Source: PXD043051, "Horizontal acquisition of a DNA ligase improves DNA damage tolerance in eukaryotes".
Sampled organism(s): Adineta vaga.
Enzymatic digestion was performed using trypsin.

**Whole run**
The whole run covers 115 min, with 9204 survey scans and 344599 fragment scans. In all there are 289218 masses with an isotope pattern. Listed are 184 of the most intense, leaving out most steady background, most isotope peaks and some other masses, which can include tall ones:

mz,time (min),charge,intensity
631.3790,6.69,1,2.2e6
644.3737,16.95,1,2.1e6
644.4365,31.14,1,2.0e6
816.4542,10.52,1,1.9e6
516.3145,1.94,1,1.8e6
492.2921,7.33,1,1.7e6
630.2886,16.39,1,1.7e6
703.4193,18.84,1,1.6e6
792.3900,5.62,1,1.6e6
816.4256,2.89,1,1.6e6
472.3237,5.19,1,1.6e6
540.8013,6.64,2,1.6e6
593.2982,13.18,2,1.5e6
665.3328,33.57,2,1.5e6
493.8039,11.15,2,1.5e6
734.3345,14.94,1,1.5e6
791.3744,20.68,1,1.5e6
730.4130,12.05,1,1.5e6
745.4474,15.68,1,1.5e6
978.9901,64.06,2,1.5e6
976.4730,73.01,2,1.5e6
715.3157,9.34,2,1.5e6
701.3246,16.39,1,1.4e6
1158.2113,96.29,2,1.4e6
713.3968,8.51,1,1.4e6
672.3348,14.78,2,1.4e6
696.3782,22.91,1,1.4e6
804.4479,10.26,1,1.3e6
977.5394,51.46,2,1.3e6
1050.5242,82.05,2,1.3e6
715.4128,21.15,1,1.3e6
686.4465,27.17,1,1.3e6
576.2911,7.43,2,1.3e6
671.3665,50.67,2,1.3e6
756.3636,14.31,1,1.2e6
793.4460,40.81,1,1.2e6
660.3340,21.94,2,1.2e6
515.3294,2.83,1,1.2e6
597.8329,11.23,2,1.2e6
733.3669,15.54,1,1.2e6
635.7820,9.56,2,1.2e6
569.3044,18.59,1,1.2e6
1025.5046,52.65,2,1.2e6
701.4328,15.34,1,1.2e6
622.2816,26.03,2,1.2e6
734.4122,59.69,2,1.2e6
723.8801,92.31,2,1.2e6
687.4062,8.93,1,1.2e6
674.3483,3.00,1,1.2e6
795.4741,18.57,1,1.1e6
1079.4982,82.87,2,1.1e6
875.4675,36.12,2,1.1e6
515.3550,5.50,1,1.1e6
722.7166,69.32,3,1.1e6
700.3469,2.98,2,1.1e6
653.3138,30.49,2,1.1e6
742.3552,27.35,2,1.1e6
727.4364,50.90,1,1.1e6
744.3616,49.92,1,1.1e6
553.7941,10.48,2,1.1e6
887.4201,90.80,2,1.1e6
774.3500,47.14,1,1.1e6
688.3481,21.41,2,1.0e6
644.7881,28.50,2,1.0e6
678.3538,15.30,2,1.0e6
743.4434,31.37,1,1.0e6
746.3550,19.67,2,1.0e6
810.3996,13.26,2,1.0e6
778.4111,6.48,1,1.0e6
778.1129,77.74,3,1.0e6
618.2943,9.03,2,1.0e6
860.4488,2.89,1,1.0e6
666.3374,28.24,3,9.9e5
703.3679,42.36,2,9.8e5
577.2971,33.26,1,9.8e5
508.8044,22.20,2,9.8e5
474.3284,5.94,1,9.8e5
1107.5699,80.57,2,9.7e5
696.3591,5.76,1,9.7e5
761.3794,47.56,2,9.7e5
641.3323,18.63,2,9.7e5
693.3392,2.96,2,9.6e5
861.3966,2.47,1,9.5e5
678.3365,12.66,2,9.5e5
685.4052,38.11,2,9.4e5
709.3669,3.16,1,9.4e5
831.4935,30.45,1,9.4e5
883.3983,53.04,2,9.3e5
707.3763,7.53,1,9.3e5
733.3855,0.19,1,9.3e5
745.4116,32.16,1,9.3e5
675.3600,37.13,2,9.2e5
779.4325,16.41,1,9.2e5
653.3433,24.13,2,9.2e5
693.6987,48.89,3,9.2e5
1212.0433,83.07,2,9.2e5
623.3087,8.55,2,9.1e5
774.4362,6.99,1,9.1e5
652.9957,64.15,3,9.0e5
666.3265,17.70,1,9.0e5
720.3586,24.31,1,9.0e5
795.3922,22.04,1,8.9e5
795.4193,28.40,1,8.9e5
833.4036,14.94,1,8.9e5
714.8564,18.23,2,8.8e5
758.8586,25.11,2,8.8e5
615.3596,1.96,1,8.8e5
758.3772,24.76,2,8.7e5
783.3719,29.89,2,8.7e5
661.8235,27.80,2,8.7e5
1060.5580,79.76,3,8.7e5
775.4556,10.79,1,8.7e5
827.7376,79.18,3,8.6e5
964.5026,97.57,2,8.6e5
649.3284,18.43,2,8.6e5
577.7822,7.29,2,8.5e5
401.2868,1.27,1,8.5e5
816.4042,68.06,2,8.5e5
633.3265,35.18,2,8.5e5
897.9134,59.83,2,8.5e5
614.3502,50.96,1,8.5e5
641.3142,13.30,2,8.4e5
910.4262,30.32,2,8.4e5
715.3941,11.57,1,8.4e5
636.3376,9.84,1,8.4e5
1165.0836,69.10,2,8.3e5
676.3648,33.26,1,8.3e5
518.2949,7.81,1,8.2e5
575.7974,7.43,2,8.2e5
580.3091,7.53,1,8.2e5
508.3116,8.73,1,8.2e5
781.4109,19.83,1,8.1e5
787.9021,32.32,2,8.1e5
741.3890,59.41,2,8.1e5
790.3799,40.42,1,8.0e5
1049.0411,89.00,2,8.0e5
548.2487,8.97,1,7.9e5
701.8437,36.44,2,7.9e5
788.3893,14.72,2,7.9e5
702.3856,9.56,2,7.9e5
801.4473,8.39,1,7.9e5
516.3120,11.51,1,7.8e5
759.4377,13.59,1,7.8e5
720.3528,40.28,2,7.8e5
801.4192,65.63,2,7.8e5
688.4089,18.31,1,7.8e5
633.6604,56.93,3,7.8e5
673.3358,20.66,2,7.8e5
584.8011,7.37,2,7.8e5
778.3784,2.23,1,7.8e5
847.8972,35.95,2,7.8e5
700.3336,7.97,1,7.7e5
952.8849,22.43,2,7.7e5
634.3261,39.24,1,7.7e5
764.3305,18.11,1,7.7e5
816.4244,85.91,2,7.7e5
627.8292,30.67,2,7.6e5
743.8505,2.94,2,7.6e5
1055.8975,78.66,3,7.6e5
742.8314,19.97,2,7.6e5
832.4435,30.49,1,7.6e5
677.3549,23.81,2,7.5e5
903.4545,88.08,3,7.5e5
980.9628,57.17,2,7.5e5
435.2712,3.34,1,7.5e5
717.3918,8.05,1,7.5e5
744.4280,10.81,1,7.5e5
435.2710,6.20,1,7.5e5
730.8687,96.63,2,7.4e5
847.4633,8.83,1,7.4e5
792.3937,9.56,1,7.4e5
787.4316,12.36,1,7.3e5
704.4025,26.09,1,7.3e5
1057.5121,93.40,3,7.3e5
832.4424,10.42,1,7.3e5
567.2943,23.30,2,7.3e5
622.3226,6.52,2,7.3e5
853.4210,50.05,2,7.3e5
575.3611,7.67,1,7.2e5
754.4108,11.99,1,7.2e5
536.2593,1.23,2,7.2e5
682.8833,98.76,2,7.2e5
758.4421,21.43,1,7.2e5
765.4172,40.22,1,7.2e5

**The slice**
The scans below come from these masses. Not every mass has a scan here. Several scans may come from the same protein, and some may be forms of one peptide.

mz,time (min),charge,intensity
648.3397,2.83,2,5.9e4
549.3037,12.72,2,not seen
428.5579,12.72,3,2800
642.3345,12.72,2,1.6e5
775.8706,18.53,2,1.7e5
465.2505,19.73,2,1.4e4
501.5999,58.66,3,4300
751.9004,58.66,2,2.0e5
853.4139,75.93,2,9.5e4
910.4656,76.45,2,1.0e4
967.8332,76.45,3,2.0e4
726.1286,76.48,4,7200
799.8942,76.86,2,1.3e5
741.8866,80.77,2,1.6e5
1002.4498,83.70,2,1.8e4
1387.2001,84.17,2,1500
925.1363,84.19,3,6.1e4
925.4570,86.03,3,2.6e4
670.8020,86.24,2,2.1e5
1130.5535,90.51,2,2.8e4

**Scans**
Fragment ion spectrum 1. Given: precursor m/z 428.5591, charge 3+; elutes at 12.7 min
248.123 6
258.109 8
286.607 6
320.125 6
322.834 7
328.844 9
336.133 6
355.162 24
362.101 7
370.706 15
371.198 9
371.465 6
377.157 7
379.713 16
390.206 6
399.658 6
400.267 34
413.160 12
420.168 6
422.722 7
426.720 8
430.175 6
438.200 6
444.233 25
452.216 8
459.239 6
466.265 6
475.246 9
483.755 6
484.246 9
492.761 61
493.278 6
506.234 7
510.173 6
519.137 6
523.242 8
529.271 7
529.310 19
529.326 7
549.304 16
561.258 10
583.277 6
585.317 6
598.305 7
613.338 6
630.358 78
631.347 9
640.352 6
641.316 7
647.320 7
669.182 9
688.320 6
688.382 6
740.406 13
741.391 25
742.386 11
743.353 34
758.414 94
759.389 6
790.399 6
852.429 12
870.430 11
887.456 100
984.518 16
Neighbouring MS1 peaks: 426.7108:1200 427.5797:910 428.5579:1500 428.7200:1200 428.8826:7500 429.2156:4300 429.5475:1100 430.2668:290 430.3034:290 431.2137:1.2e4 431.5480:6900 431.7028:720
Call: ADLPEQTEKPR [99%]
Source protein: Uncharacterized protein (EDS130_LOCUS3337, A0A813QQ19, Adineta ricciae)
Assignments: EQ internal (258.109), y8(3+) (328.844), PEQ internal (355.162), y6-H2O(2+) (370.706), y6-NH3(2+) (371.198), y6(2+) (379.713), y3 (400.267), y7(2+) (444.233), y8-H2O(2+) (483.755), y8-NH3(2+) (484.246), y8(2+) (492.761), y4 (529.310), y9(2+) (549.304), y10-NH3(2+) (598.305), y5-NH3 (613.338), y5 (630.358), y6-H2O (740.406), y6-NH3 (741.391), y6 (758.414), y7-NH3 (870.430), y7 (887.456), y8 (984.518)

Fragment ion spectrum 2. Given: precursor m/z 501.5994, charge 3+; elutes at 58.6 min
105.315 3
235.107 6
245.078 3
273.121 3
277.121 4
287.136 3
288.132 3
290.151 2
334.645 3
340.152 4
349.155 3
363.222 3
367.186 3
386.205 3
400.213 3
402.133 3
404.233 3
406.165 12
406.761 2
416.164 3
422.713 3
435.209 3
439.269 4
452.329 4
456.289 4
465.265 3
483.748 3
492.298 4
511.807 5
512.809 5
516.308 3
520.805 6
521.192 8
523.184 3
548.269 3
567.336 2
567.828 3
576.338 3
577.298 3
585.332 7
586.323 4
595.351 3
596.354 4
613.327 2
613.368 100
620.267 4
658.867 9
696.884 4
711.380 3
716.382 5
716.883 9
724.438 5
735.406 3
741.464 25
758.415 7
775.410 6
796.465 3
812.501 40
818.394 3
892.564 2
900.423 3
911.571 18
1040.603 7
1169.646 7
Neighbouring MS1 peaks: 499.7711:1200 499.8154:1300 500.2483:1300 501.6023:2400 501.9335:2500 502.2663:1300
Call: ADFEEVAKPLLDR [99%]
Source protein: Uncharacterized protein (EDS130_LOCUS3337, A0A813QQ19, Adineta ricciae)
Assignments: y2-NH3 (273.121), FE internal (277.121), y2 (290.151), y3-NH3 (386.205), FEE internal (406.165), y7(2+) (406.761), y8(2+) (456.289), y9-H2O(2+) (511.807), y9(2+) (520.805), DFEE internal (521.192), y10(2+) (585.332), y5-H2O (595.351), y5 (613.368), y11(2+) (658.867), y12(2+) (716.382), y6-NH3 (724.438), y6 (741.464), y7 (812.501), y8 (911.571), y9 (1040.603), y10 (1169.646)

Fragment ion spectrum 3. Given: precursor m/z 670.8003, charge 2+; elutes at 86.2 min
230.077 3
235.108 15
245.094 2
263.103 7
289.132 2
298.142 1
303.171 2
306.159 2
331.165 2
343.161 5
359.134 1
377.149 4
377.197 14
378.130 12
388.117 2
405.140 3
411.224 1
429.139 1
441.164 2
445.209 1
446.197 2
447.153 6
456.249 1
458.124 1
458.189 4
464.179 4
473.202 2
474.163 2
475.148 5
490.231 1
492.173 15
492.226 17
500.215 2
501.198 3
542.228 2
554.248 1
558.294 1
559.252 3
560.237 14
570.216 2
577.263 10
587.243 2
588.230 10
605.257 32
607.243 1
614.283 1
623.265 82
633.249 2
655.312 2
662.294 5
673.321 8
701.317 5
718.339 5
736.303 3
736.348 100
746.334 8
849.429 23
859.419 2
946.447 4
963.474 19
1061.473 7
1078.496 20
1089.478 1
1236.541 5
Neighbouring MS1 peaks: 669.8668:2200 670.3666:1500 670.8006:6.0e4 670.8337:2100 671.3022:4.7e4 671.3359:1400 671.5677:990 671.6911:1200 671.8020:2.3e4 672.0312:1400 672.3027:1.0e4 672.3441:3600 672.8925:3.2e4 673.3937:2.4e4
Call: DFDNLIMDAMR [99%]
Source protein: Uncharacterized protein (EDS130_LOCUS3337, A0A813QQ19, Adineta ricciae)
Assignments: DN internal (230.077), a2 (235.108), b2-H2O (245.094), b2 (263.103), y2-NH3 (289.132), y2 (306.159), DNL internal (343.161), y3 (377.197), b3 (378.130), DNLI internal (456.249), a4 (464.179), b4-H2O (474.163), b4-NH3 (475.148), FDNL internal (490.231), b4 (492.173), y4 (492.226), a5 (577.263), b5-H2O (587.243), b5-NH3 (588.230), b5 (605.257), y5 (623.265), prec-NH3(2+) (662.294), b6-NH3 (701.317), b6 (718.339), y6 (736.348), y7 (849.429), y8-NH3 (946.447), y8 (963.474), y9-NH3 (1061.473), y9 (1078.496)

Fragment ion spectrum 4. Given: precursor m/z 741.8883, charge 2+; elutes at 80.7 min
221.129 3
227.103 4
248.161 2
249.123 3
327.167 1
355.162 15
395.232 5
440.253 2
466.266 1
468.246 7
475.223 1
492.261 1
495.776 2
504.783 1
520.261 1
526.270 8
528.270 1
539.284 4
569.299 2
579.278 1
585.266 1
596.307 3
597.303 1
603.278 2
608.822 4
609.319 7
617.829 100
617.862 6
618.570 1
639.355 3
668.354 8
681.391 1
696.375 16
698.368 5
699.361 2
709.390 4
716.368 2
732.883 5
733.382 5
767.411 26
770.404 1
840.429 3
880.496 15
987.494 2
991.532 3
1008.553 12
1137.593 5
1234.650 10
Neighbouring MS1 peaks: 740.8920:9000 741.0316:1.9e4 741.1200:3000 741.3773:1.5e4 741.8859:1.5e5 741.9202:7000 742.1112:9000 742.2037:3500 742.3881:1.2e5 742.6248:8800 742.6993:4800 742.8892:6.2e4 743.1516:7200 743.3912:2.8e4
Call: FTPEQIAGIMFTK [99%]
Source protein: Uncharacterized protein (EDS130_LOCUS3337, A0A813QQ19, Adineta ricciae)
Assignments: a2 (221.129), PE internal (227.103), y2 (248.161), b2 (249.123), PEQ internal (355.162), y3 (395.232), PEQI internal (468.246), b4 (475.223), y9-H2O(2+) (495.776), y9(2+) (504.783), y4 (526.270), PEQIA internal (539.284), y10(2+) (569.299), b5-H2O (585.266), PEQIAG internal (596.307), b5 (603.278), y11-H2O(2+) (608.822), y11-NH3(2+) (609.319), y11(2+) (617.829), y5 (639.355), y12(2+) (668.354), y6 (696.375), b6 (716.368), prec-H2O(2+) (732.883), prec-NH3(2+) (733.382), y7 (767.411), y8 (880.496), y9-NH3 (991.532), y9 (1008.553), y10 (1137.593), y11 (1234.650)

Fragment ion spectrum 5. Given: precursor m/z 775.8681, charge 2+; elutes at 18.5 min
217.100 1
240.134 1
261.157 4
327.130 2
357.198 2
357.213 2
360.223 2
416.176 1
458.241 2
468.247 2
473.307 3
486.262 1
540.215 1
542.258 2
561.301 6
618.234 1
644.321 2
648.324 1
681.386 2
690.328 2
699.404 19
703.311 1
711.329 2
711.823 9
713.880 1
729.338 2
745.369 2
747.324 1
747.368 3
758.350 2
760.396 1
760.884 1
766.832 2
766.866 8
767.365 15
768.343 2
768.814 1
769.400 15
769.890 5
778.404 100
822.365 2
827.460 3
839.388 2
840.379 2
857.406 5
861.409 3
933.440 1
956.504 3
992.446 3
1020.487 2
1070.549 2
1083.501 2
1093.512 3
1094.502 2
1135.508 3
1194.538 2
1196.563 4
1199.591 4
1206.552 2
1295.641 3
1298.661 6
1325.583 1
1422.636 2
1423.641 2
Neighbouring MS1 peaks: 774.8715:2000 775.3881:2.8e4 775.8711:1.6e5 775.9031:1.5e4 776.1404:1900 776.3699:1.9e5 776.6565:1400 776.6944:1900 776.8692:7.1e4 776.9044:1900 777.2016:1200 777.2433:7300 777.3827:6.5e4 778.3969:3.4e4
Call: KPMTTMNADESVAR [99%]
Source protein: Uncharacterized protein (EDS130_LOCUS3337, A0A813QQ19, Adineta ricciae)
Assignments: b3 (357.198), b4 (458.241), b5-NH3 (542.258), y5 (561.301), b6 (690.328), y13-NH3(2+) (703.311), y13(2+) (711.823), y7-H2O (729.338), y7 (747.368), prec-H2O(2+) (766.866), prec-NH3(2+) (767.365), b8-H2O (857.406), y8 (861.409), y9 (992.446), y10 (1093.512), y11 (1194.538), y12 (1325.583), y13 (1422.636), y13 iso1 (1423.641)

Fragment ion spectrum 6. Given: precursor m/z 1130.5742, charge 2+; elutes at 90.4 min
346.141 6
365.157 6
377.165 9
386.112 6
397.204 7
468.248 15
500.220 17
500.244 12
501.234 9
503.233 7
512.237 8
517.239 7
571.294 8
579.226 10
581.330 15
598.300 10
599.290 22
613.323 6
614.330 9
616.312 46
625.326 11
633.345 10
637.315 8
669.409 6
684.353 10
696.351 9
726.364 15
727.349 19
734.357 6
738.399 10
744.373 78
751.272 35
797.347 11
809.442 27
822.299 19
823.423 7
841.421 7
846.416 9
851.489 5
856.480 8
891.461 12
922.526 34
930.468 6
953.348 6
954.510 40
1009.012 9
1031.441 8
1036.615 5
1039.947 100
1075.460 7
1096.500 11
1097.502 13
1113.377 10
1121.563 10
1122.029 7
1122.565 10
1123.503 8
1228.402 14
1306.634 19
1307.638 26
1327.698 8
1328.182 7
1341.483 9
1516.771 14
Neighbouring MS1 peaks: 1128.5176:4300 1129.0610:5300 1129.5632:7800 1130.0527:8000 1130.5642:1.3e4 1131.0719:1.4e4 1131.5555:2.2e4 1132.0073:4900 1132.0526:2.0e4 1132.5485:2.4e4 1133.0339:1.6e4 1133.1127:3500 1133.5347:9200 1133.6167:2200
Call: LMSANVQPIPIGLEC[+57.0215]FIDDK [90%]
Source protein: Uncharacterized protein (EDS130_LOCUS3337, A0A813QQ19, Adineta ricciae)
Assignments: y3 (377.165), b5-NH3 (500.220), b5 (517.239), b6-H2O (598.300), b6-NH3 (599.290), b6 (616.312), y5 (637.315), b7-H2O (726.364), b7-NH3 (727.349), b7 (744.373), y6 (797.347), b8-H2O (823.423), b8 (841.421), b9 (954.510), y9 (1096.500), y9 iso1 (1097.502), prec-H2O(2+) (1121.563), y11 (1306.634), y11 iso1 (1307.638), y13 (1516.771)

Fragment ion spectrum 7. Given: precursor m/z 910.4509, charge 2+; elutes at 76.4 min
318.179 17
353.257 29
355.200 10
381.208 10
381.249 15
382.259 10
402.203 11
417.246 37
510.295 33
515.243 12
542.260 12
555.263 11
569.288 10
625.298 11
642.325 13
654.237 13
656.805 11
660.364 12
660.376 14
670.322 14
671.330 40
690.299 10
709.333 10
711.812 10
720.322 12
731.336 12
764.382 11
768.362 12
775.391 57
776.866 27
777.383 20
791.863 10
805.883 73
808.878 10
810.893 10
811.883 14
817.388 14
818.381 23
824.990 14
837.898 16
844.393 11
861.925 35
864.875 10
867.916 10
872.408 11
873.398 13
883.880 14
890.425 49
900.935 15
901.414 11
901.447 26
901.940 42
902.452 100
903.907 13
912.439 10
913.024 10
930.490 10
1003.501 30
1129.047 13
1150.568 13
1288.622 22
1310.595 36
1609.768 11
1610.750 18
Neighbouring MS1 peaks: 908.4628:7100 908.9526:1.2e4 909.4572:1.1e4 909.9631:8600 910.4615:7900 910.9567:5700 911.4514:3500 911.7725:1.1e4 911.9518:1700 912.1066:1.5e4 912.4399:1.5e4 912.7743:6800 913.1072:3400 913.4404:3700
Call: PIGLEC[+57.0215]FIDDKDVNGK [99%]
Source protein: Uncharacterized protein (EDS130_LOCUS3337, A0A813QQ19, Adineta ricciae)
Assignments: y3 (318.179), b4 (381.249), y4 (417.246), b5 (510.295), y5-NH3 (515.243), a6 (642.325), y6 (660.364), b6 (670.322), y12-NH3(2+) (711.812), y12(2+) (720.322), y13-NH3(2+) (768.362), y7 (775.391), y13(2+) (776.866), b14(2+) (808.878), b7 (817.388), y15(2+) (861.925), y8-H2O (872.408), y8-NH3 (873.398), y8 (890.425), prec-H2O(2+) (901.447), prec-NH3(2+) (901.940), b8 (930.490), y9 (1003.501), y10 (1150.568), b11 (1288.622), y11 (1310.595), y14 (1609.768)

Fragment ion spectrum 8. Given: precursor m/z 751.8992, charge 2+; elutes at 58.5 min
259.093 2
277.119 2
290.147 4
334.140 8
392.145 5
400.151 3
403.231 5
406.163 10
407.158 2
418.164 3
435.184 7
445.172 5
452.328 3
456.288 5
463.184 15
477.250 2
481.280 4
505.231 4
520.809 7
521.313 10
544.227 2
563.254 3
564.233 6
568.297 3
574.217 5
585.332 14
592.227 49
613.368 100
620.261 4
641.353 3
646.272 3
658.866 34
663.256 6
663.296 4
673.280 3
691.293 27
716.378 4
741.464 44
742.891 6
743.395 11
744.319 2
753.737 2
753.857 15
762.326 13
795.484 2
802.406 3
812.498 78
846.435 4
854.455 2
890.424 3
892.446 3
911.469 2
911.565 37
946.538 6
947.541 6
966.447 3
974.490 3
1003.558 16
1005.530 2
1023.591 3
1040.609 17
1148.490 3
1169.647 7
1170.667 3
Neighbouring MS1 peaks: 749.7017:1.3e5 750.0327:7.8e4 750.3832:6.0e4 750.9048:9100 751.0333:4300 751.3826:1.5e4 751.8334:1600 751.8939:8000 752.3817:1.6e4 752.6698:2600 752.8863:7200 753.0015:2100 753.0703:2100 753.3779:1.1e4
The same neutral mass as scan 2, at another charge and at about the same time. Shared peaks include scan 2's y8, y8(2+), y9, y9(2+), y10, y10(2+), y11(2+) and y12(2+).
Call: ADFEEVAKPLLDR [99%]
Source protein: Uncharacterized protein (EDS130_LOCUS3337, A0A813QQ19, Adineta ricciae)
Assignments: EE internal (259.093), FE internal (277.119), y2 (290.147), b3 (334.140), DFE internal (392.145), y3 (403.231), FEE internal (406.163), b4-H2O (445.172), y8(2+) (456.288), b4 (463.184), FEEV internal (505.231), y9(2+) (520.809), a5 (564.233), b5-H2O (574.217), y10(2+) (585.332), b5 (592.227), y5 (613.368), y11(2+) (658.866), a6 (663.296), b6-H2O (673.280), b6 (691.293), y12(2+) (716.378), y6 (741.464), prec-H2O(2+) (742.891), prec-NH3(2+) (743.395), b7-H2O (744.319), b7 (762.326), y7-NH3 (795.484), y7 (812.498), b8 (890.424), y8 (911.565), y9-NH3 (1023.591), y9 (1040.609), y10 (1169.647)

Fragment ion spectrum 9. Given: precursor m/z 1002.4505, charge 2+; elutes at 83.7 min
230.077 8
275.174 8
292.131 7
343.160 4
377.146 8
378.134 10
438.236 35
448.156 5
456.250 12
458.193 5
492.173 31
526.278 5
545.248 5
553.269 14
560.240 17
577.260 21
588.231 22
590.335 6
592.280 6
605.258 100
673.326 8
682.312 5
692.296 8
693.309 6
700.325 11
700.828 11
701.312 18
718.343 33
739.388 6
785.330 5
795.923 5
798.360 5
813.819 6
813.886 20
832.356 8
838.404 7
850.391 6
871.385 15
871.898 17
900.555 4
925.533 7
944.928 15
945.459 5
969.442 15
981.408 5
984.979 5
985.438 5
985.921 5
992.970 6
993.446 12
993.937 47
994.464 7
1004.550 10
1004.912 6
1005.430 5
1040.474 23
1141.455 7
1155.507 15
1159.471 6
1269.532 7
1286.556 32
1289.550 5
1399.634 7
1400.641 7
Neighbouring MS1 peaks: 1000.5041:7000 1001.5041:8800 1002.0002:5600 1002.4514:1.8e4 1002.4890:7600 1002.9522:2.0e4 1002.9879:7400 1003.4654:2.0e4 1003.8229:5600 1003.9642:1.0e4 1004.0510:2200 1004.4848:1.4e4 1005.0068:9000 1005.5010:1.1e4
Call: DFDNLIMDAM[+15.9949]RD[+14.0157]DFQK [35%] / DFDNLIMDAM[+15.9949]RDD[+14.0157]FQK [35%] / DFDNLIMDAM[+15.9949]R[+14.0157]DDFQK [20%]
Same sequence; the site is what is uncertain.
Source protein: Uncharacterized protein (EDS130_LOCUS3337, A0A813QQ19, Adineta ricciae)
Assignments, taking the likeliest candidate: DN internal (230.077), y2 (275.174), DNL internal (343.160), FDN internal (377.146), b3 (378.134), b4 (492.173), a5 (577.260), b5-NH3 (588.231), b5 (605.258), y11(2+) (700.325), y11(2+) iso1 (700.828), b6-NH3 (701.312), b6 (718.343), y13(2+) (813.886), b7-NH3 (832.356), y14(2+) (871.385), y15(2+) (944.928), y7 (969.442), prec-H2O(2+) (993.446), prec-NH3(2+) (993.937), y8 (1040.474), y9 (1155.507), y10-NH3 (1269.532), y10 (1286.556), y11 (1399.634), y11 iso1 (1400.641)

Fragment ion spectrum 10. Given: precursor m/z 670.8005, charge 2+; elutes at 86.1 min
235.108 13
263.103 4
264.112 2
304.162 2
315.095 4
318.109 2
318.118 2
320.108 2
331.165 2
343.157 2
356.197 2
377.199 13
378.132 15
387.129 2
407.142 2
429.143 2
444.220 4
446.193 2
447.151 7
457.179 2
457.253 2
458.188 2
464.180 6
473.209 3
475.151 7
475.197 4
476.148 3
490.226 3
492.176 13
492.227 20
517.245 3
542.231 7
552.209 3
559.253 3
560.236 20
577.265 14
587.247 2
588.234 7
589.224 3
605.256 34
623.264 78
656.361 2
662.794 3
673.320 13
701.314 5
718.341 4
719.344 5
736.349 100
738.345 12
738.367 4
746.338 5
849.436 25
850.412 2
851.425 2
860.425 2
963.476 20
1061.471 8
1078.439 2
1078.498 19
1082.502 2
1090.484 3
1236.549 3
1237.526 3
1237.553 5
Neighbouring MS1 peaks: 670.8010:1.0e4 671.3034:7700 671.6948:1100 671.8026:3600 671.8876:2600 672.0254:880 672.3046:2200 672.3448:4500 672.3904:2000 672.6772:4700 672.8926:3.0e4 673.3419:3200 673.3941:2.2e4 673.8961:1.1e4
The same precursor as scan 3 and at about the same time. Recurring here: scan 3's b6, y3, y4, y5, y6, y7, y8 and y9.
Call: DFDNLIMDAMR [99%]
Source protein: Uncharacterized protein (EDS130_LOCUS3337, A0A813QQ19, Adineta ricciae)
Assignments: a2 (235.108), b2 (263.103), MDA internal (318.109), y3 (377.199), b3 (378.132), a4 (464.180), b4-NH3 (475.151), y4-NH3 (475.197), b4 (492.176), y4 (492.227), a5 (577.265), b5-H2O (587.247), b5-NH3 (588.234), b5 (605.256), y5 (623.264), b6-NH3 (701.314), b6 (718.341), y6 (736.349), y7 (849.436), y8 (963.476), y9-NH3 (1061.471), y9 (1078.498)

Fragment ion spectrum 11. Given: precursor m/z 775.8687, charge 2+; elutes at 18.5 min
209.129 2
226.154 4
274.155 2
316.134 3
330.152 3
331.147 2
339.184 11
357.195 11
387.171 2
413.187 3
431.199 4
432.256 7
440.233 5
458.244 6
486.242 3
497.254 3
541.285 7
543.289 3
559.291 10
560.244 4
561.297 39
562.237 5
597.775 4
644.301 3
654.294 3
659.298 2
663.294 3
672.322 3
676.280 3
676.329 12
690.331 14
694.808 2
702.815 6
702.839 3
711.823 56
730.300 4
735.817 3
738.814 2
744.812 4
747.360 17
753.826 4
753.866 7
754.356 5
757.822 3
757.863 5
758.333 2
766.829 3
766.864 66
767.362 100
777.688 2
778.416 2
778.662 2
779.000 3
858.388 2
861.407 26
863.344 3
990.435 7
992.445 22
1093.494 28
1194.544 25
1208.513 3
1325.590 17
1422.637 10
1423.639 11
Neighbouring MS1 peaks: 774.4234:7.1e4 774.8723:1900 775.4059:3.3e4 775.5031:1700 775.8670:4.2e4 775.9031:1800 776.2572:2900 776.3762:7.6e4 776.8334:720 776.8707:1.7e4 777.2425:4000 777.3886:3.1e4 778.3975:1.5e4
The same precursor as scan 5 and at about the same time. The peaks in common include scan 5's y7, y8, y9, y10, y11, y12, y13 and y13(2+).
Call: KPMTTMNADESVAR [99%]
Source protein: Uncharacterized protein (EDS130_LOCUS3337, A0A813QQ19, Adineta ricciae)
Assignments: b2-NH3 (209.129), b2 (226.154), b3-H2O (339.184), b3 (357.195), PMTT internal (431.199), y4 (432.256), b4-H2O (440.233), b4 (458.244), b5-H2O (541.285), y5-H2O (543.289), b5 (559.291), b10(2+) (560.244), y5 (561.297), PMTTM internal (562.237), y11(2+) (597.775), y12-H2O(2+) (654.294), y6-NH3 (659.298), y12(2+) (663.294), b6-H2O (672.322), PMTTMN internal (676.280), y6 (676.329), b6 (690.331), y13-H2O(2+) (702.815), y13(2+) (711.823), y7 (747.360), prec-H2O(2+) (766.864), prec-NH3(2+) (767.362), b8-NH3 (858.388), y8 (861.407), b9 (990.435), y9 (992.445), y10 (1093.494), y11 (1194.544), y12 (1325.590), y13 (1422.637), y13 iso1 (1423.639)

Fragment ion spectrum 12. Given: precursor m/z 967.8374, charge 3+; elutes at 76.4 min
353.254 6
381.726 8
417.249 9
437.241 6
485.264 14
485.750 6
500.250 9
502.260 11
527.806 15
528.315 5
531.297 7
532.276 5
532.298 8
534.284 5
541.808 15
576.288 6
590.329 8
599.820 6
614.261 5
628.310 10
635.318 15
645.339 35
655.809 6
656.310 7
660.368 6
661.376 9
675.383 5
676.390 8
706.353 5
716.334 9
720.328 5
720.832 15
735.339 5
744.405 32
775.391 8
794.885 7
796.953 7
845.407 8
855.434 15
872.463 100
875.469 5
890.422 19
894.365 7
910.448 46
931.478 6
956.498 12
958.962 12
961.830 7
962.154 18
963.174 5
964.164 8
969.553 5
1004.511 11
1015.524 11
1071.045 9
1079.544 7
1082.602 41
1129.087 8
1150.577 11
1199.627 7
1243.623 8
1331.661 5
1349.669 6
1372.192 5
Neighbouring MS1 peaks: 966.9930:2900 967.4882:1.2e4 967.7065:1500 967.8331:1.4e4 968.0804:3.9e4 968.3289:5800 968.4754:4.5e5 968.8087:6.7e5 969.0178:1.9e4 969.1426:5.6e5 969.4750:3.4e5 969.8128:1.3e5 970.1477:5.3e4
Compared with scan 7, the neutral mass is about 1081.60 Da heavier. Shared peaks include scan 7's y4, y6, y7, y8, y10 and y12(2+). Moved by the same mass, divided by the ion's charge: that scan's b14(2+) to 1349.669 (b24(2+) here).
Call: KLMSANVQPIPIGLEC[+57.0215]FIDDKDVNGK [99%]
Source protein: Uncharacterized protein (EDS130_LOCUS3337, A0A813QQ19, Adineta ricciae)
Assignments: y4 (417.249), b9(2+) (485.264), y9(2+) (502.260), b5 (531.297), y5 (532.276), b10(2+) (541.808), b11(2+) (590.329), b6-NH3 (628.310), b6 (645.339), y11(2+) (655.809), y11(2+) iso1 (656.310), y6 (660.368), b13(2+) (675.383), y12(2+) (720.328), b7 (744.405), y7 (775.391), b8-NH3 (855.434), b8 (872.463), y8 (890.422), y16(2+) (910.448), prec-H2O(3+) (961.830), prec-NH3(3+) (962.154), y18(2+) (1015.524), y19-NH3(2+) (1071.045), y19(2+) (1079.544), b10 (1082.602), y20(2+) (1129.087), y10 (1150.577), b24(2+) (1349.669)

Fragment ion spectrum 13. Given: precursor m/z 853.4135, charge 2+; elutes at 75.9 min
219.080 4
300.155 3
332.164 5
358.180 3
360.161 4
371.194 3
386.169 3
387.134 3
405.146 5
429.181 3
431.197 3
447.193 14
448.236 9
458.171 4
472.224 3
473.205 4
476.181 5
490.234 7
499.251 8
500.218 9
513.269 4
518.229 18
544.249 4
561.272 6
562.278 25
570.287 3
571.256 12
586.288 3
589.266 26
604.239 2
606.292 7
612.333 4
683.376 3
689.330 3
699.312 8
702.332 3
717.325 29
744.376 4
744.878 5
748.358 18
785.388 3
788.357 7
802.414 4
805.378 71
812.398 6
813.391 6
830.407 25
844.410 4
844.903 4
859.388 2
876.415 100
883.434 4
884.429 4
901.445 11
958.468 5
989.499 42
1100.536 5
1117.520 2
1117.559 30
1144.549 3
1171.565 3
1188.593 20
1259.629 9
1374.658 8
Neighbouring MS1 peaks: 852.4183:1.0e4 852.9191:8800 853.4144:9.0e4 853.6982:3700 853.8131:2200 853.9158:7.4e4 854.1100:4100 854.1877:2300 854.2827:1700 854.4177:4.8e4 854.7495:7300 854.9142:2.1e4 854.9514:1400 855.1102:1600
Call: AM[+15.9949]LDAAQIAGWNC[+57.0215]LR [99%]
Source protein: Uncharacterized protein (EDS130_LOCUS3337, A0A813QQ19, Adineta ricciae)
Assignments: b2 (219.080), LDA internal (300.155), b3 (332.164), LDAA internal (371.194), DAAQ internal (386.169), b4-H2O (429.181), b4 (447.193), y3 (448.236), a5 (490.234), b5-H2O (500.218), b5 (518.229), a6 (561.272), y4 (562.278), b6-H2O (571.256), y10-NH3(2+) (586.288), b6 (589.266), a7 (689.330), b7-H2O (699.312), b7 (717.325), y13(2+) (744.376), y13(2+) iso1 (744.878), y5 (748.358), y6-NH3 (788.357), a8 (802.414), y6 (805.378), b8-H2O (812.398), b8 (830.407), prec-H2O(2+) (844.410), prec-NH3(2+) (844.903), y7-NH3 (859.388), y7 (876.415), b9-H2O (883.434), b9 (901.445), b10 (958.468), y8 (989.499), y9-NH3 (1100.536), y9 (1117.559), b11 (1144.549), y10-NH3 (1171.565), y10 (1188.593), y11 (1259.629), y12 (1374.658)

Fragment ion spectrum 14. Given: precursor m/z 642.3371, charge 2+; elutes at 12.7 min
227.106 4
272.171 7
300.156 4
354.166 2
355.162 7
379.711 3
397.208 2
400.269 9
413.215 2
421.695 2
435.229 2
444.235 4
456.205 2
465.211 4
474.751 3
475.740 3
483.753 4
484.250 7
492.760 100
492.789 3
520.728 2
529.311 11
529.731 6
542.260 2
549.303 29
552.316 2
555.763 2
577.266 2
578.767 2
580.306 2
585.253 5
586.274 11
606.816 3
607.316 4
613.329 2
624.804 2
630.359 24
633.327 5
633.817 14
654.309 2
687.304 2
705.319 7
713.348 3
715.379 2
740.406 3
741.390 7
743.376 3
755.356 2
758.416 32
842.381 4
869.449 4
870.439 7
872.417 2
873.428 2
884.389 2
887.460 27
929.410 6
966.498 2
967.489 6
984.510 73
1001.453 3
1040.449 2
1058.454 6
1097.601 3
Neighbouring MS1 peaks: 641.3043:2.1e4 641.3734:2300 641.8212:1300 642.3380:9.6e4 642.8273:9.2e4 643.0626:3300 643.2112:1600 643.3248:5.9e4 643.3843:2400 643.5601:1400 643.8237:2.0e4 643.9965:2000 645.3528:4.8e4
Same neutral mass as scan 1, in a different charge state and at about the same time. Shared peaks include scan 1's y5, y6, y6(2+), y7, y7(2+), y8, y8(2+) and y9(2+).
Call: ADLPEQTEKPR [99%]
Source protein: Uncharacterized protein (EDS130_LOCUS3337, A0A813QQ19, Adineta ricciae)
Assignments: y2 (272.171), b3 (300.156), PEQ internal (355.162), y6(2+) (379.711), b4 (397.208), y3 (400.269), y7-H2O(2+) (435.229), y7(2+) (444.235), y8-H2O(2+) (483.753), y8-NH3(2+) (484.250), y8(2+) (492.760), y4 (529.311), y9(2+) (549.303), PEQTE internal (585.253), y10(2+) (606.816), y10(2+) iso1 (607.316), y5-NH3 (613.329), y5 (630.359), prec-H2O(2+) (633.327), prec-NH3(2+) (633.817), b6 (654.309), PEQTEK internal (713.348), y6-H2O (740.406), y6-NH3 (741.390), b7 (755.356), y6 (758.416), y7-H2O (869.449), y7-NH3 (870.439), b8 (884.389), y7 (887.460), y8-H2O (966.498), y8-NH3 (967.489), y8 (984.510), y9 (1097.601)

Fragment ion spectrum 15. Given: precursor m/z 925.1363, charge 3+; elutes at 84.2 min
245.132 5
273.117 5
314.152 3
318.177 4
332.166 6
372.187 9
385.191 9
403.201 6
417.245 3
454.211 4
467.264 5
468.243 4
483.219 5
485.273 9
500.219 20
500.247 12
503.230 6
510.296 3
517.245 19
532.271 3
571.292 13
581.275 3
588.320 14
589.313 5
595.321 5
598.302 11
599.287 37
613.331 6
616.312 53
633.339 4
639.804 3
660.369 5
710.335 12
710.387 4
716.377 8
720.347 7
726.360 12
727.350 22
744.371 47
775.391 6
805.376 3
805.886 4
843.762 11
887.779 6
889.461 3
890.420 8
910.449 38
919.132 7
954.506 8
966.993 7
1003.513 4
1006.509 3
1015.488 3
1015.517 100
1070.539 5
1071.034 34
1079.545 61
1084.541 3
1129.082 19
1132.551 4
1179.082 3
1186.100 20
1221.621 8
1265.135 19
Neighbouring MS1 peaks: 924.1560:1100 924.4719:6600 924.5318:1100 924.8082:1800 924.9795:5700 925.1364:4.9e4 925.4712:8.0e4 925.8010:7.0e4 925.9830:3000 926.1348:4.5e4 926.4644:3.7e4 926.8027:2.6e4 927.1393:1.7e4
Relative to scan 12, this peptide measures about 128.10 Da lighter. Recurring here: scan 12's y5, y6, y7, y8, y16(2+), y18(2+), y19(2+) and y20(2+). Moved by the same mass: that scan's b5 to 403.201 (b4 here), b6 to 517.245 (b5 here), b7 to 616.312 (b6 here), b8 to 744.371 (b7 here), b10 to 954.506 (b9 here).
Call: LMSANVQPIPIGLEC[+57.0215]FIDDKDVNGK [99%]
Source protein: Uncharacterized protein (EDS130_LOCUS3337, A0A813QQ19, Adineta ricciae)
Assignments: b2 (245.132), b3-H2O (314.152), y3 (318.177), b3 (332.166), SANV internal (372.187), b4-H2O (385.191), b4 (403.201), y4 (417.245), b5-NH3 (500.219), PIGLE internal (510.296), b5 (517.245), y5 (532.271), a6 (588.320), b6-H2O (598.302), b6-NH3 (599.287), b6 (616.312), y6 (660.369), a7 (716.377), b7-H2O (726.360), b7-NH3 (727.350), b7 (744.371), y7 (775.391), y14(2+) (805.376), y23(3+) (843.762), y8 (890.420), y16(2+) (910.449), prec-H2O(3+) (919.132), b9 (954.506), y17(2+) (966.993), y9 (1003.513), y18-H2O(2+) (1006.509), y18(2+) (1015.517), y19-H2O(2+) (1070.539), y19-NH3(2+) (1071.034), y19(2+) (1079.545), y20(2+) (1129.082), b21(2+) (1179.082), y21(2+) (1186.100), y22(2+) (1221.621), y23(2+) (1265.135)

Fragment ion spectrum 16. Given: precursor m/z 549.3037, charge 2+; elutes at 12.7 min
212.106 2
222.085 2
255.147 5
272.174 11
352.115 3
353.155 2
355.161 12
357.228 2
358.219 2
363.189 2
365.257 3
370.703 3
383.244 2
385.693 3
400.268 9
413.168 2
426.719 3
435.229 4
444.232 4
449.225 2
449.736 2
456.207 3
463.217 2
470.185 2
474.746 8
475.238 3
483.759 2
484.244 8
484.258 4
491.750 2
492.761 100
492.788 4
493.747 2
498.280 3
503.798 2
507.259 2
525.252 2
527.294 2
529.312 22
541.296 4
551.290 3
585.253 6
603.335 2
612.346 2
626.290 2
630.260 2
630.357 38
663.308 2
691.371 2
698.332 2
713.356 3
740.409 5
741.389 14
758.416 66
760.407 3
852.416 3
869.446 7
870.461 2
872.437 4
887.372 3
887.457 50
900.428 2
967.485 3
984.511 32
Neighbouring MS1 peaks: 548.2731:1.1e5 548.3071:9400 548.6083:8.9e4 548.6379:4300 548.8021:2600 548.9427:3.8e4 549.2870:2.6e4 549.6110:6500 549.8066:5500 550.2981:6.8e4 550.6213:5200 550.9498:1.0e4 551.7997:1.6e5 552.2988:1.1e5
Against scan 1, this peptide measures about 186.06 Da lighter. Shared peaks include scan 1's y3, y4, y5, y6, y7, y7(2+), y8 and y8(2+).
Call: LPEQTEKPR [99%]
Source protein: Uncharacterized protein (EDS130_LOCUS3337, A0A813QQ19, Adineta ricciae)
Assignments: y2-NH3 (255.147), y2 (272.174), PEQ internal (355.161), y6-H2O(2+) (370.703), y3-NH3 (383.244), y3 (400.268), y7-H2O(2+) (435.229), y7(2+) (444.232), PEQT internal (456.207), y8-H2O(2+) (483.759), y8-NH3(2+) (484.244), y8(2+) (492.761), y4 (529.312), b5-H2O (551.290), PEQTE internal (585.253), y5-H2O (612.346), y5 (630.357), b6 (698.332), y6-H2O (740.409), y6-NH3 (741.389), y6 (758.416), y7-H2O (869.446), y7 (887.457), y8-NH3 (967.485), y8 (984.511)

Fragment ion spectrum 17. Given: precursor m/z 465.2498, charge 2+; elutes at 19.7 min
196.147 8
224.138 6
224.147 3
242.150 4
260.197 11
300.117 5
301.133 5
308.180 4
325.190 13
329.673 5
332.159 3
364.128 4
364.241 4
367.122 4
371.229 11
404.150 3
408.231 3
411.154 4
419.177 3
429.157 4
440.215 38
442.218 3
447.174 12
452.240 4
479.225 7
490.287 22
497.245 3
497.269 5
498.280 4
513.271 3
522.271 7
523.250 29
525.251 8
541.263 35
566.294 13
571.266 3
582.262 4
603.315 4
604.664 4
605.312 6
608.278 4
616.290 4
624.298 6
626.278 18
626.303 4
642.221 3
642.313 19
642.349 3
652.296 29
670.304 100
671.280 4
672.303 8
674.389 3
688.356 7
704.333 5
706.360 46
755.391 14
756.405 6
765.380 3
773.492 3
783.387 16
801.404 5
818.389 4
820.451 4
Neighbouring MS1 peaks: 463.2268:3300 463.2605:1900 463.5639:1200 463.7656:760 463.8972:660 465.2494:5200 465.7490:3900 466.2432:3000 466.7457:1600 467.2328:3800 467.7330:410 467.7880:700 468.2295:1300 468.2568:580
Call: QIT[-18.0106]DTELK [30%]
Source protein: Uncharacterized protein (EDS130_LOCUS3337, A0A813QQ19, Adineta ricciae), if the peptide is right
Assignments: b2-H2O (224.138), b2 (242.150), y2 (260.197), T[-18.0106]DT internal (300.117), b3 (325.190), y3-H2O (371.229), b4 (440.215), y4 (490.287), a5 (513.271), b5-H2O (523.250), b5 (541.263), y5 (605.312), a6 (642.313), b6-H2O (652.296), b6 (670.304), y6 (688.356), a7 (755.391), b7-H2O (765.380), b7 (783.387)

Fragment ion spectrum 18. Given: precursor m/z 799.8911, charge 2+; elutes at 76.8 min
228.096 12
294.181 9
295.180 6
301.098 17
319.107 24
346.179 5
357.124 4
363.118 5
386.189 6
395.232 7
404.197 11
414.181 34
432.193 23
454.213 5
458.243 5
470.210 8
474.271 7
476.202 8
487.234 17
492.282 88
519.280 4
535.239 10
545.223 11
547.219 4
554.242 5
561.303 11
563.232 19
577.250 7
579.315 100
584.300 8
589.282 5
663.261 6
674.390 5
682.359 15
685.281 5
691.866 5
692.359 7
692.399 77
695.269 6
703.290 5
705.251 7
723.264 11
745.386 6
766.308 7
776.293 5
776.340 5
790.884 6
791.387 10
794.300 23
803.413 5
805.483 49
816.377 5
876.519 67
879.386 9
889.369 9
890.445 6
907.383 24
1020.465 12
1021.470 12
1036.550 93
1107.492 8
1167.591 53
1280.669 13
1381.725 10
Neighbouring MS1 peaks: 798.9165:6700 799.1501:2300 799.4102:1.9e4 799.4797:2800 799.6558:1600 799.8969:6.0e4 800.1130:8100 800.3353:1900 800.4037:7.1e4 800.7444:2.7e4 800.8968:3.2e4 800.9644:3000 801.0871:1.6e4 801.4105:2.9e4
Call: GC[+57.0215]TLMC[+57.0215]AILSPTFK [99%]
Source protein: Uncharacterized protein (EDS130_LOCUS3337, A0A813QQ19, Adineta ricciae)
Assignments: y2 (294.181), b3-H2O (301.098), b3 (319.107), TLM internal (346.179), MC[+57.0215]A internal (363.118), y3 (395.232), a4 (404.197), b4-H2O (414.181), b4 (432.193), C[+57.0215]AIL internal (458.243), y4-H2O (474.271), LMC[+57.0215]A internal (476.202), y4 (492.282), a5 (535.239), b5-H2O (545.223), y5-H2O (561.303), b5 (563.232), y5 (579.315), y10(2+) (584.300), y6-H2O (674.390), y12-H2O(2+) (682.359), y6 (692.399), a6 (695.269), b6-H2O (705.251), b6 (723.264), a7 (766.308), b7-H2O (776.293), prec-H2O(2+) (790.884), prec-H2O(2+) iso1 (791.387), b7 (794.300), y7 (805.483), y8 (876.519), a8 (879.386), b8-H2O (889.369), b8 (907.383), b9 (1020.465), b9 iso1 (1021.470), y9 (1036.550), b10 (1107.492), y10 (1167.591), y11 (1280.669), y12 (1381.725)

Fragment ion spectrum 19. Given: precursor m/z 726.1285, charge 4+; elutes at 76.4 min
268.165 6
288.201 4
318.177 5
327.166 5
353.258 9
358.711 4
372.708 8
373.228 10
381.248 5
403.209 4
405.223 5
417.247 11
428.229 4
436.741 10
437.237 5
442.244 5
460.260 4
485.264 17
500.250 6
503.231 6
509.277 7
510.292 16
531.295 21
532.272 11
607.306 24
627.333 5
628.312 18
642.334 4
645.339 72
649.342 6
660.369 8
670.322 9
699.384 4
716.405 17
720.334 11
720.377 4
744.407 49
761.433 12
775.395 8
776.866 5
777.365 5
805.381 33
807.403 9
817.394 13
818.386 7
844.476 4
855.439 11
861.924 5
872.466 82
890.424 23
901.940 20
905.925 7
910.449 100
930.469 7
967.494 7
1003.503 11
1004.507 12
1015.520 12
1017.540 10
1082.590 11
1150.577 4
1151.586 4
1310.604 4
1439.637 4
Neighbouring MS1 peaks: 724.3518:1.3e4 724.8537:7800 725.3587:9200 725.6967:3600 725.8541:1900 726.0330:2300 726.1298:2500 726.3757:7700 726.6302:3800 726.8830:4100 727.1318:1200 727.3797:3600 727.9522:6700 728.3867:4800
Same neutral mass as scan 12, at another charge and at about the same time. The peaks in common include that scan's y5, y6, y7, y8, y10, y12(2+), y16(2+) and y18(2+).
Call: KLMSANVQPIPIGLEC[+57.0215]FIDDKDVNGK [99%]
Source protein: Uncharacterized protein (EDS130_LOCUS3337, A0A813QQ19, Adineta ricciae)
Assignments: PIG internal (268.165), y3 (318.177), b7(2+) (372.708), b3 (373.228), IPIG internal (381.248), y4 (417.247), b8-NH3(2+) (428.229), b8(2+) (436.741), b4-H2O (442.244), b4 (460.260), b9(2+) (485.264), PIGLE internal (510.292), b5 (531.295), y5 (532.272), y16(3+) (607.306), b6-H2O (627.333), b6-NH3 (628.312), b6 (645.339), y6 (660.369), PIGLEC[+57.0215] internal (670.322), y12(2+) (720.334), b7 (744.407), y7 (775.395), y13(2+) (776.866), y13(2+) iso1 (777.365), y14(2+) (805.381), a8 (844.476), b8-NH3 (855.439), y15(2+) (861.924), b8 (872.466), y8 (890.424), y16-NH3(2+) (901.940), y16(2+) (910.449), y9 (1003.503), y9 iso1 (1004.507), y18(2+) (1015.520), y10 (1150.577), y10 iso1 (1151.586), y11 (1310.604), y12 (1439.637)

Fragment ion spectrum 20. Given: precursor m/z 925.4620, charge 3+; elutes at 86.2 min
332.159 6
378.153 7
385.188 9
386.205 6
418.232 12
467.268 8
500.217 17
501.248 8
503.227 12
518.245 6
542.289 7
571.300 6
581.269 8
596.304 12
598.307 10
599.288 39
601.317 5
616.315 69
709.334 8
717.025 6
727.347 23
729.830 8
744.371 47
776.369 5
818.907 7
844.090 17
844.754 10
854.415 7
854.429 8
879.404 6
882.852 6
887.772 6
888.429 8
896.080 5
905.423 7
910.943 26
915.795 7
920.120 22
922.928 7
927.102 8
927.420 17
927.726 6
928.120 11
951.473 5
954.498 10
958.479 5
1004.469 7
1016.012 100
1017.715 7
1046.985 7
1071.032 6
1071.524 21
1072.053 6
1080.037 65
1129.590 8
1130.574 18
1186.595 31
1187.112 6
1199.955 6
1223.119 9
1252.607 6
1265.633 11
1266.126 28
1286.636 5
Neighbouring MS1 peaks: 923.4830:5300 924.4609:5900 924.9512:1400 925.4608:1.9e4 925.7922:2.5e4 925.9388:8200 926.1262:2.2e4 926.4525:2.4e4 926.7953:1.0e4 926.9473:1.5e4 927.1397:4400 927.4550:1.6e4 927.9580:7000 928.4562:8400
Compared with scan 15, this peptide measures about 0.98 Da heavier. The peaks in common include that scan's b3, b6, b7 and b9. Moved by the same mass, divided by the ion's charge: that scan's y4 to 418.232, y7 to 776.369, y16(2+) to 910.943, y18(2+) to 1016.012, y19(2+) to 1080.037.
Call: LMSANVQPIPIGLEC[+57.0215]FIDDKDVN[+0.9840]GK [85%]
Source protein: Uncharacterized protein (EDS130_LOCUS3337, A0A813QQ19, Adineta ricciae)
Assignments: b3 (332.159), b4-H2O (385.188), y4 (418.232), b5-NH3 (500.217), b6-H2O (598.307), b6-NH3 (599.288), b6 (616.315), b7-NH3 (727.347), b7 (744.371), y7 (776.369), y23(3+) (844.090), y24(3+) (887.772), y16(2+) (910.943), b9 (954.498), y17-H2O(2+) (958.479), y18(2+) (1016.012), y19-H2O(2+) (1071.032), y19-NH3(2+) (1071.524), y19(2+) (1080.037), y20(2+) (1129.590), y21(2+) (1186.595), y23(2+) (1265.633), y23(2+) iso1 (1266.126)

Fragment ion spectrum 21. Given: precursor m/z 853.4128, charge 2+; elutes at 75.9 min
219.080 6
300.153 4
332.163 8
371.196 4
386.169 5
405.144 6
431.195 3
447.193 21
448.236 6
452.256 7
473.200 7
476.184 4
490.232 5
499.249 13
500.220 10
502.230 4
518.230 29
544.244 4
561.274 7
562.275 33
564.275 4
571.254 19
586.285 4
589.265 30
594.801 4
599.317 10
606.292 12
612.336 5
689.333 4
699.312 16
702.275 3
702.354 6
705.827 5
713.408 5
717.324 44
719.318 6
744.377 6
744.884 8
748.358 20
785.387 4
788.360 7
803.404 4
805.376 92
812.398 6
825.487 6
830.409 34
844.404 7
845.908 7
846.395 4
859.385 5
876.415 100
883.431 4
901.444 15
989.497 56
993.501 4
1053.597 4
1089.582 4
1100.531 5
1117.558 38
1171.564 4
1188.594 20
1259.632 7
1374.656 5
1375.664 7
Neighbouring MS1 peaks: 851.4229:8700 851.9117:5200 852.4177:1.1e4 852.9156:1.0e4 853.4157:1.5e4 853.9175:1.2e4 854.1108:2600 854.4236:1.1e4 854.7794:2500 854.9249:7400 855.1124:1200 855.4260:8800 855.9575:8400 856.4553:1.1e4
The same precursor as scan 13 and at about the same time. Shared peaks include that scan's y6, y7, y8, y9, y10, y11, y12 and y13(2+).
Call: AM[+15.9949]LDAAQIAGWNC[+57.0215]LR [99%]
Source protein: Uncharacterized protein (EDS130_LOCUS3337, A0A813QQ19, Adineta ricciae)
Assignments: b2 (219.080), LDA internal (300.153), b3 (332.163), DAAQ internal (386.169), b4 (447.193), y3 (448.236), a5 (490.232), b5-H2O (500.220), b5 (518.230), a6 (561.274), y4 (562.275), b6-H2O (571.254), y10-NH3(2+) (586.285), b6 (589.265), y10(2+) (594.801), a7 (689.333), b7-H2O (699.312), b7 (717.324), y13(2+) (744.377), y13(2+) iso1 (744.884), y5 (748.358), y6-NH3 (788.360), y6 (805.376), b8-H2O (812.398), b8 (830.409), prec-H2O(2+) (844.404), y7-NH3 (859.385), y7 (876.415), b9-H2O (883.431), b9 (901.444), y8 (989.497), y9-NH3 (1100.531), y9 (1117.558), y10-NH3 (1171.564), y10 (1188.594), y11 (1259.632), y12 (1374.656), y12 iso1 (1375.664)

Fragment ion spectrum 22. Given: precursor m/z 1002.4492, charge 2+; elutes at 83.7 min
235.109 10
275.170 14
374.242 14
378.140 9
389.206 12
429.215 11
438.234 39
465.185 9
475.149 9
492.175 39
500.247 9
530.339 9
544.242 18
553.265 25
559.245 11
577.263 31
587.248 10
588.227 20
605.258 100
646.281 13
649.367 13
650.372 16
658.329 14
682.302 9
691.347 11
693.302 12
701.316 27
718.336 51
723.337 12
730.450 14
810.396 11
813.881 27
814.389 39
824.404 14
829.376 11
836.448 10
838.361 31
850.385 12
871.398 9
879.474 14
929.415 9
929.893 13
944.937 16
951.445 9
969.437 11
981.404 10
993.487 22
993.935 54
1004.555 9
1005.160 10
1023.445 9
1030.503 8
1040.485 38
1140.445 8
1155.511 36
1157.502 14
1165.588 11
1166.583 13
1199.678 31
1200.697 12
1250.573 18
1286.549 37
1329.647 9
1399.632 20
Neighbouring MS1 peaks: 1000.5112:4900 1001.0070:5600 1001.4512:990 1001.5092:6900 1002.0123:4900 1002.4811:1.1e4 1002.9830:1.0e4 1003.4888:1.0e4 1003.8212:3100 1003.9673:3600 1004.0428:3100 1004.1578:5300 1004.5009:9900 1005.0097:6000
Call: DFDNLIMDAM[+15.9949]RD[+14.0157]DFQK [35%] / DFDNLIMDAM[+15.9949]RDD[+14.0157]FQK [35%] / DFDNLIMDAM[+15.9949]R[+14.0157]DDFQK [20%]
Same sequence; the site is what is uncertain.
Source protein: Uncharacterized protein (EDS130_LOCUS3337, A0A813QQ19, Adineta ricciae)
Assignments, taking the likeliest candidate: a2 (235.109), y2 (275.170), b4-NH3 (475.149), b4 (492.175), a5 (577.263), b5-H2O (587.248), b5-NH3 (588.227), b5 (605.258), b6-NH3 (701.316), b6 (718.336), y13(2+) (813.881), y13(2+) iso1 (814.389), y14(2+) (871.398), y15(2+) (944.937), y7-H2O (951.445), y7 (969.437), prec-NH3(2+) (993.935), y8-NH3 (1023.445), y8 (1040.485), y9 (1155.511), y10 (1286.549), y11 (1399.632)

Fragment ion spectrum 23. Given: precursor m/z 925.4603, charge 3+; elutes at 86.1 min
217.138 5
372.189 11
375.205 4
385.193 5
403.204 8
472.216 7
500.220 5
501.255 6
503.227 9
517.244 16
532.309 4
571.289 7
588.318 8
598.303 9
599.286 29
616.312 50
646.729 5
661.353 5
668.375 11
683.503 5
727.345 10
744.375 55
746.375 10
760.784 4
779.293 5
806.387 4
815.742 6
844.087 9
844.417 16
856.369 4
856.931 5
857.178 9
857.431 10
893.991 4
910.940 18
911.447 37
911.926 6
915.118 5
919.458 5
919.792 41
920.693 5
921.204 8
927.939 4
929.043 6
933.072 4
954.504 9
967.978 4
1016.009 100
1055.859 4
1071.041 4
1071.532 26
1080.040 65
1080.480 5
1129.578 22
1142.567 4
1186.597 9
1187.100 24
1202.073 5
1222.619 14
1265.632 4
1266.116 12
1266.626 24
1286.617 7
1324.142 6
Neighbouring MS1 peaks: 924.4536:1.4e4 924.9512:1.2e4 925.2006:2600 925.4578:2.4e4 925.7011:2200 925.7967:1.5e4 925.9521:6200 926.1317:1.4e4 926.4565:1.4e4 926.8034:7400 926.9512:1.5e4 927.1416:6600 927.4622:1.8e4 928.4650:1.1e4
Same precursor as scan 20 and at about the same time. Recurring here: that scan's b9, y16(2+), y18(2+), y19(2+), y20(2+), y21(2+), y23(2+) and y23(3+).
Call: LMSANVQPIPIGLEC[+57.0215]FIDDKDVN[+0.9840]GK [75%]
Source protein: Uncharacterized protein (EDS130_LOCUS3337, A0A813QQ19, Adineta ricciae), if the peptide is right
Assignments: a2 (217.138), SANV internal (372.189), a4 (375.205), b4-H2O (385.193), b4 (403.204), b5-NH3 (500.220), b5 (517.244), a6 (588.318), b6-H2O (598.303), b6-NH3 (599.286), b6 (616.312), y6 (661.353), b7-NH3 (727.345), b7 (744.375), y23(3+) (844.087), y23(3+) iso1 (844.417), y16(2+) (910.940), y16(2+) iso1 (911.447), prec-H2O(3+) (919.458), prec-NH3(3+) (919.792), b9 (954.504), y18(2+) (1016.009), y19-H2O(2+) (1071.041), y19-NH3(2+) (1071.532), y19(2+) (1080.040), y20(2+) (1129.578), y21(2+) (1186.597), y21(2+) iso1 (1187.100), y23(2+) (1265.632)

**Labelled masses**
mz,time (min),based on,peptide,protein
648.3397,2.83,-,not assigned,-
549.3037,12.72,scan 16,LPEQTEKPR,Uncharacterized protein (A0A813QQ19)
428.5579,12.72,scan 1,ADLPEQTEKPR,Uncharacterized protein (A0A813QQ19)
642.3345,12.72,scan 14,ADLPEQTEKPR,Uncharacterized protein (A0A813QQ19)
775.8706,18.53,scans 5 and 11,KPMTTMNADESVAR,Uncharacterized protein (A0A813QQ19)
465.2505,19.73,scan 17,QIT[-18.0106]DTELK (only a guess),"Uncharacterized protein (A0A813QQ19), if the peptide is right"
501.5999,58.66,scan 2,ADFEEVAKPLLDR,Uncharacterized protein (A0A813QQ19)
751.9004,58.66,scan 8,ADFEEVAKPLLDR,Uncharacterized protein (A0A813QQ19)
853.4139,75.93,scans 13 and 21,AM[+15.9949]LDAAQIAGWNC[+57.0215]LR,Uncharacterized protein (A0A813QQ19)
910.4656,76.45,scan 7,PIGLEC[+57.0215]FIDDKDVNGK,Uncharacterized protein (A0A813QQ19)
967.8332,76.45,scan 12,KLMSANVQPIPIGLEC[+57.0215]FIDDKDVNGK,Uncharacterized protein (A0A813QQ19)
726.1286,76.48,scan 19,KLMSANVQPIPIGLEC[+57.0215]FIDDKDVNGK,Uncharacterized protein (A0A813QQ19)
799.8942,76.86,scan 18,GC[+57.0215]TLMC[+57.0215]AILSPTFK,Uncharacterized protein (A0A813QQ19)
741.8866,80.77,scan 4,FTPEQIAGIMFTK,Uncharacterized protein (A0A813QQ19)
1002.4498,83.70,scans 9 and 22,DFDNLIMDAM[+15.9949]RD[+14.0157]DFQK (site uncertain),Uncharacterized protein (A0A813QQ19)
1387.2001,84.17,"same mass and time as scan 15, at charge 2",LMSANVQPIPIGLEC[+57.0215]FIDDKDVNGK,Uncharacterized protein (A0A813QQ19)
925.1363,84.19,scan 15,LMSANVQPIPIGLEC[+57.0215]FIDDKDVNGK,Uncharacterized protein (A0A813QQ19)
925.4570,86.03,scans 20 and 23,LMSANVQPIPIGLEC[+57.0215]FIDDKDVN[+0.9840]GK,Uncharacterized protein (A0A813QQ19)
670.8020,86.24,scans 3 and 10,DFDNLIMDAMR,Uncharacterized protein (A0A813QQ19)
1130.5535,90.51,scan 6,LMSANVQPIPIGLEC[+57.0215]FIDDK,Uncharacterized protein (A0A813QQ19)

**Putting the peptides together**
- Scans 1, 2, 3, 4, 5, 6, 7, 8, 9, 10, 11, 12, 13, 14, 15, 16, 18, 19, 20, 21 and 22: 13 peptides of Uncharacterized protein (EDS130_LOCUS3337, A0A813QQ19, Adineta ricciae). These scans cover residues 112-124, 155-169, 186-196, 235-250, 275-300, 304-316 and 361-388 of its 843 residues. Scans 17 and 23 may belong here too.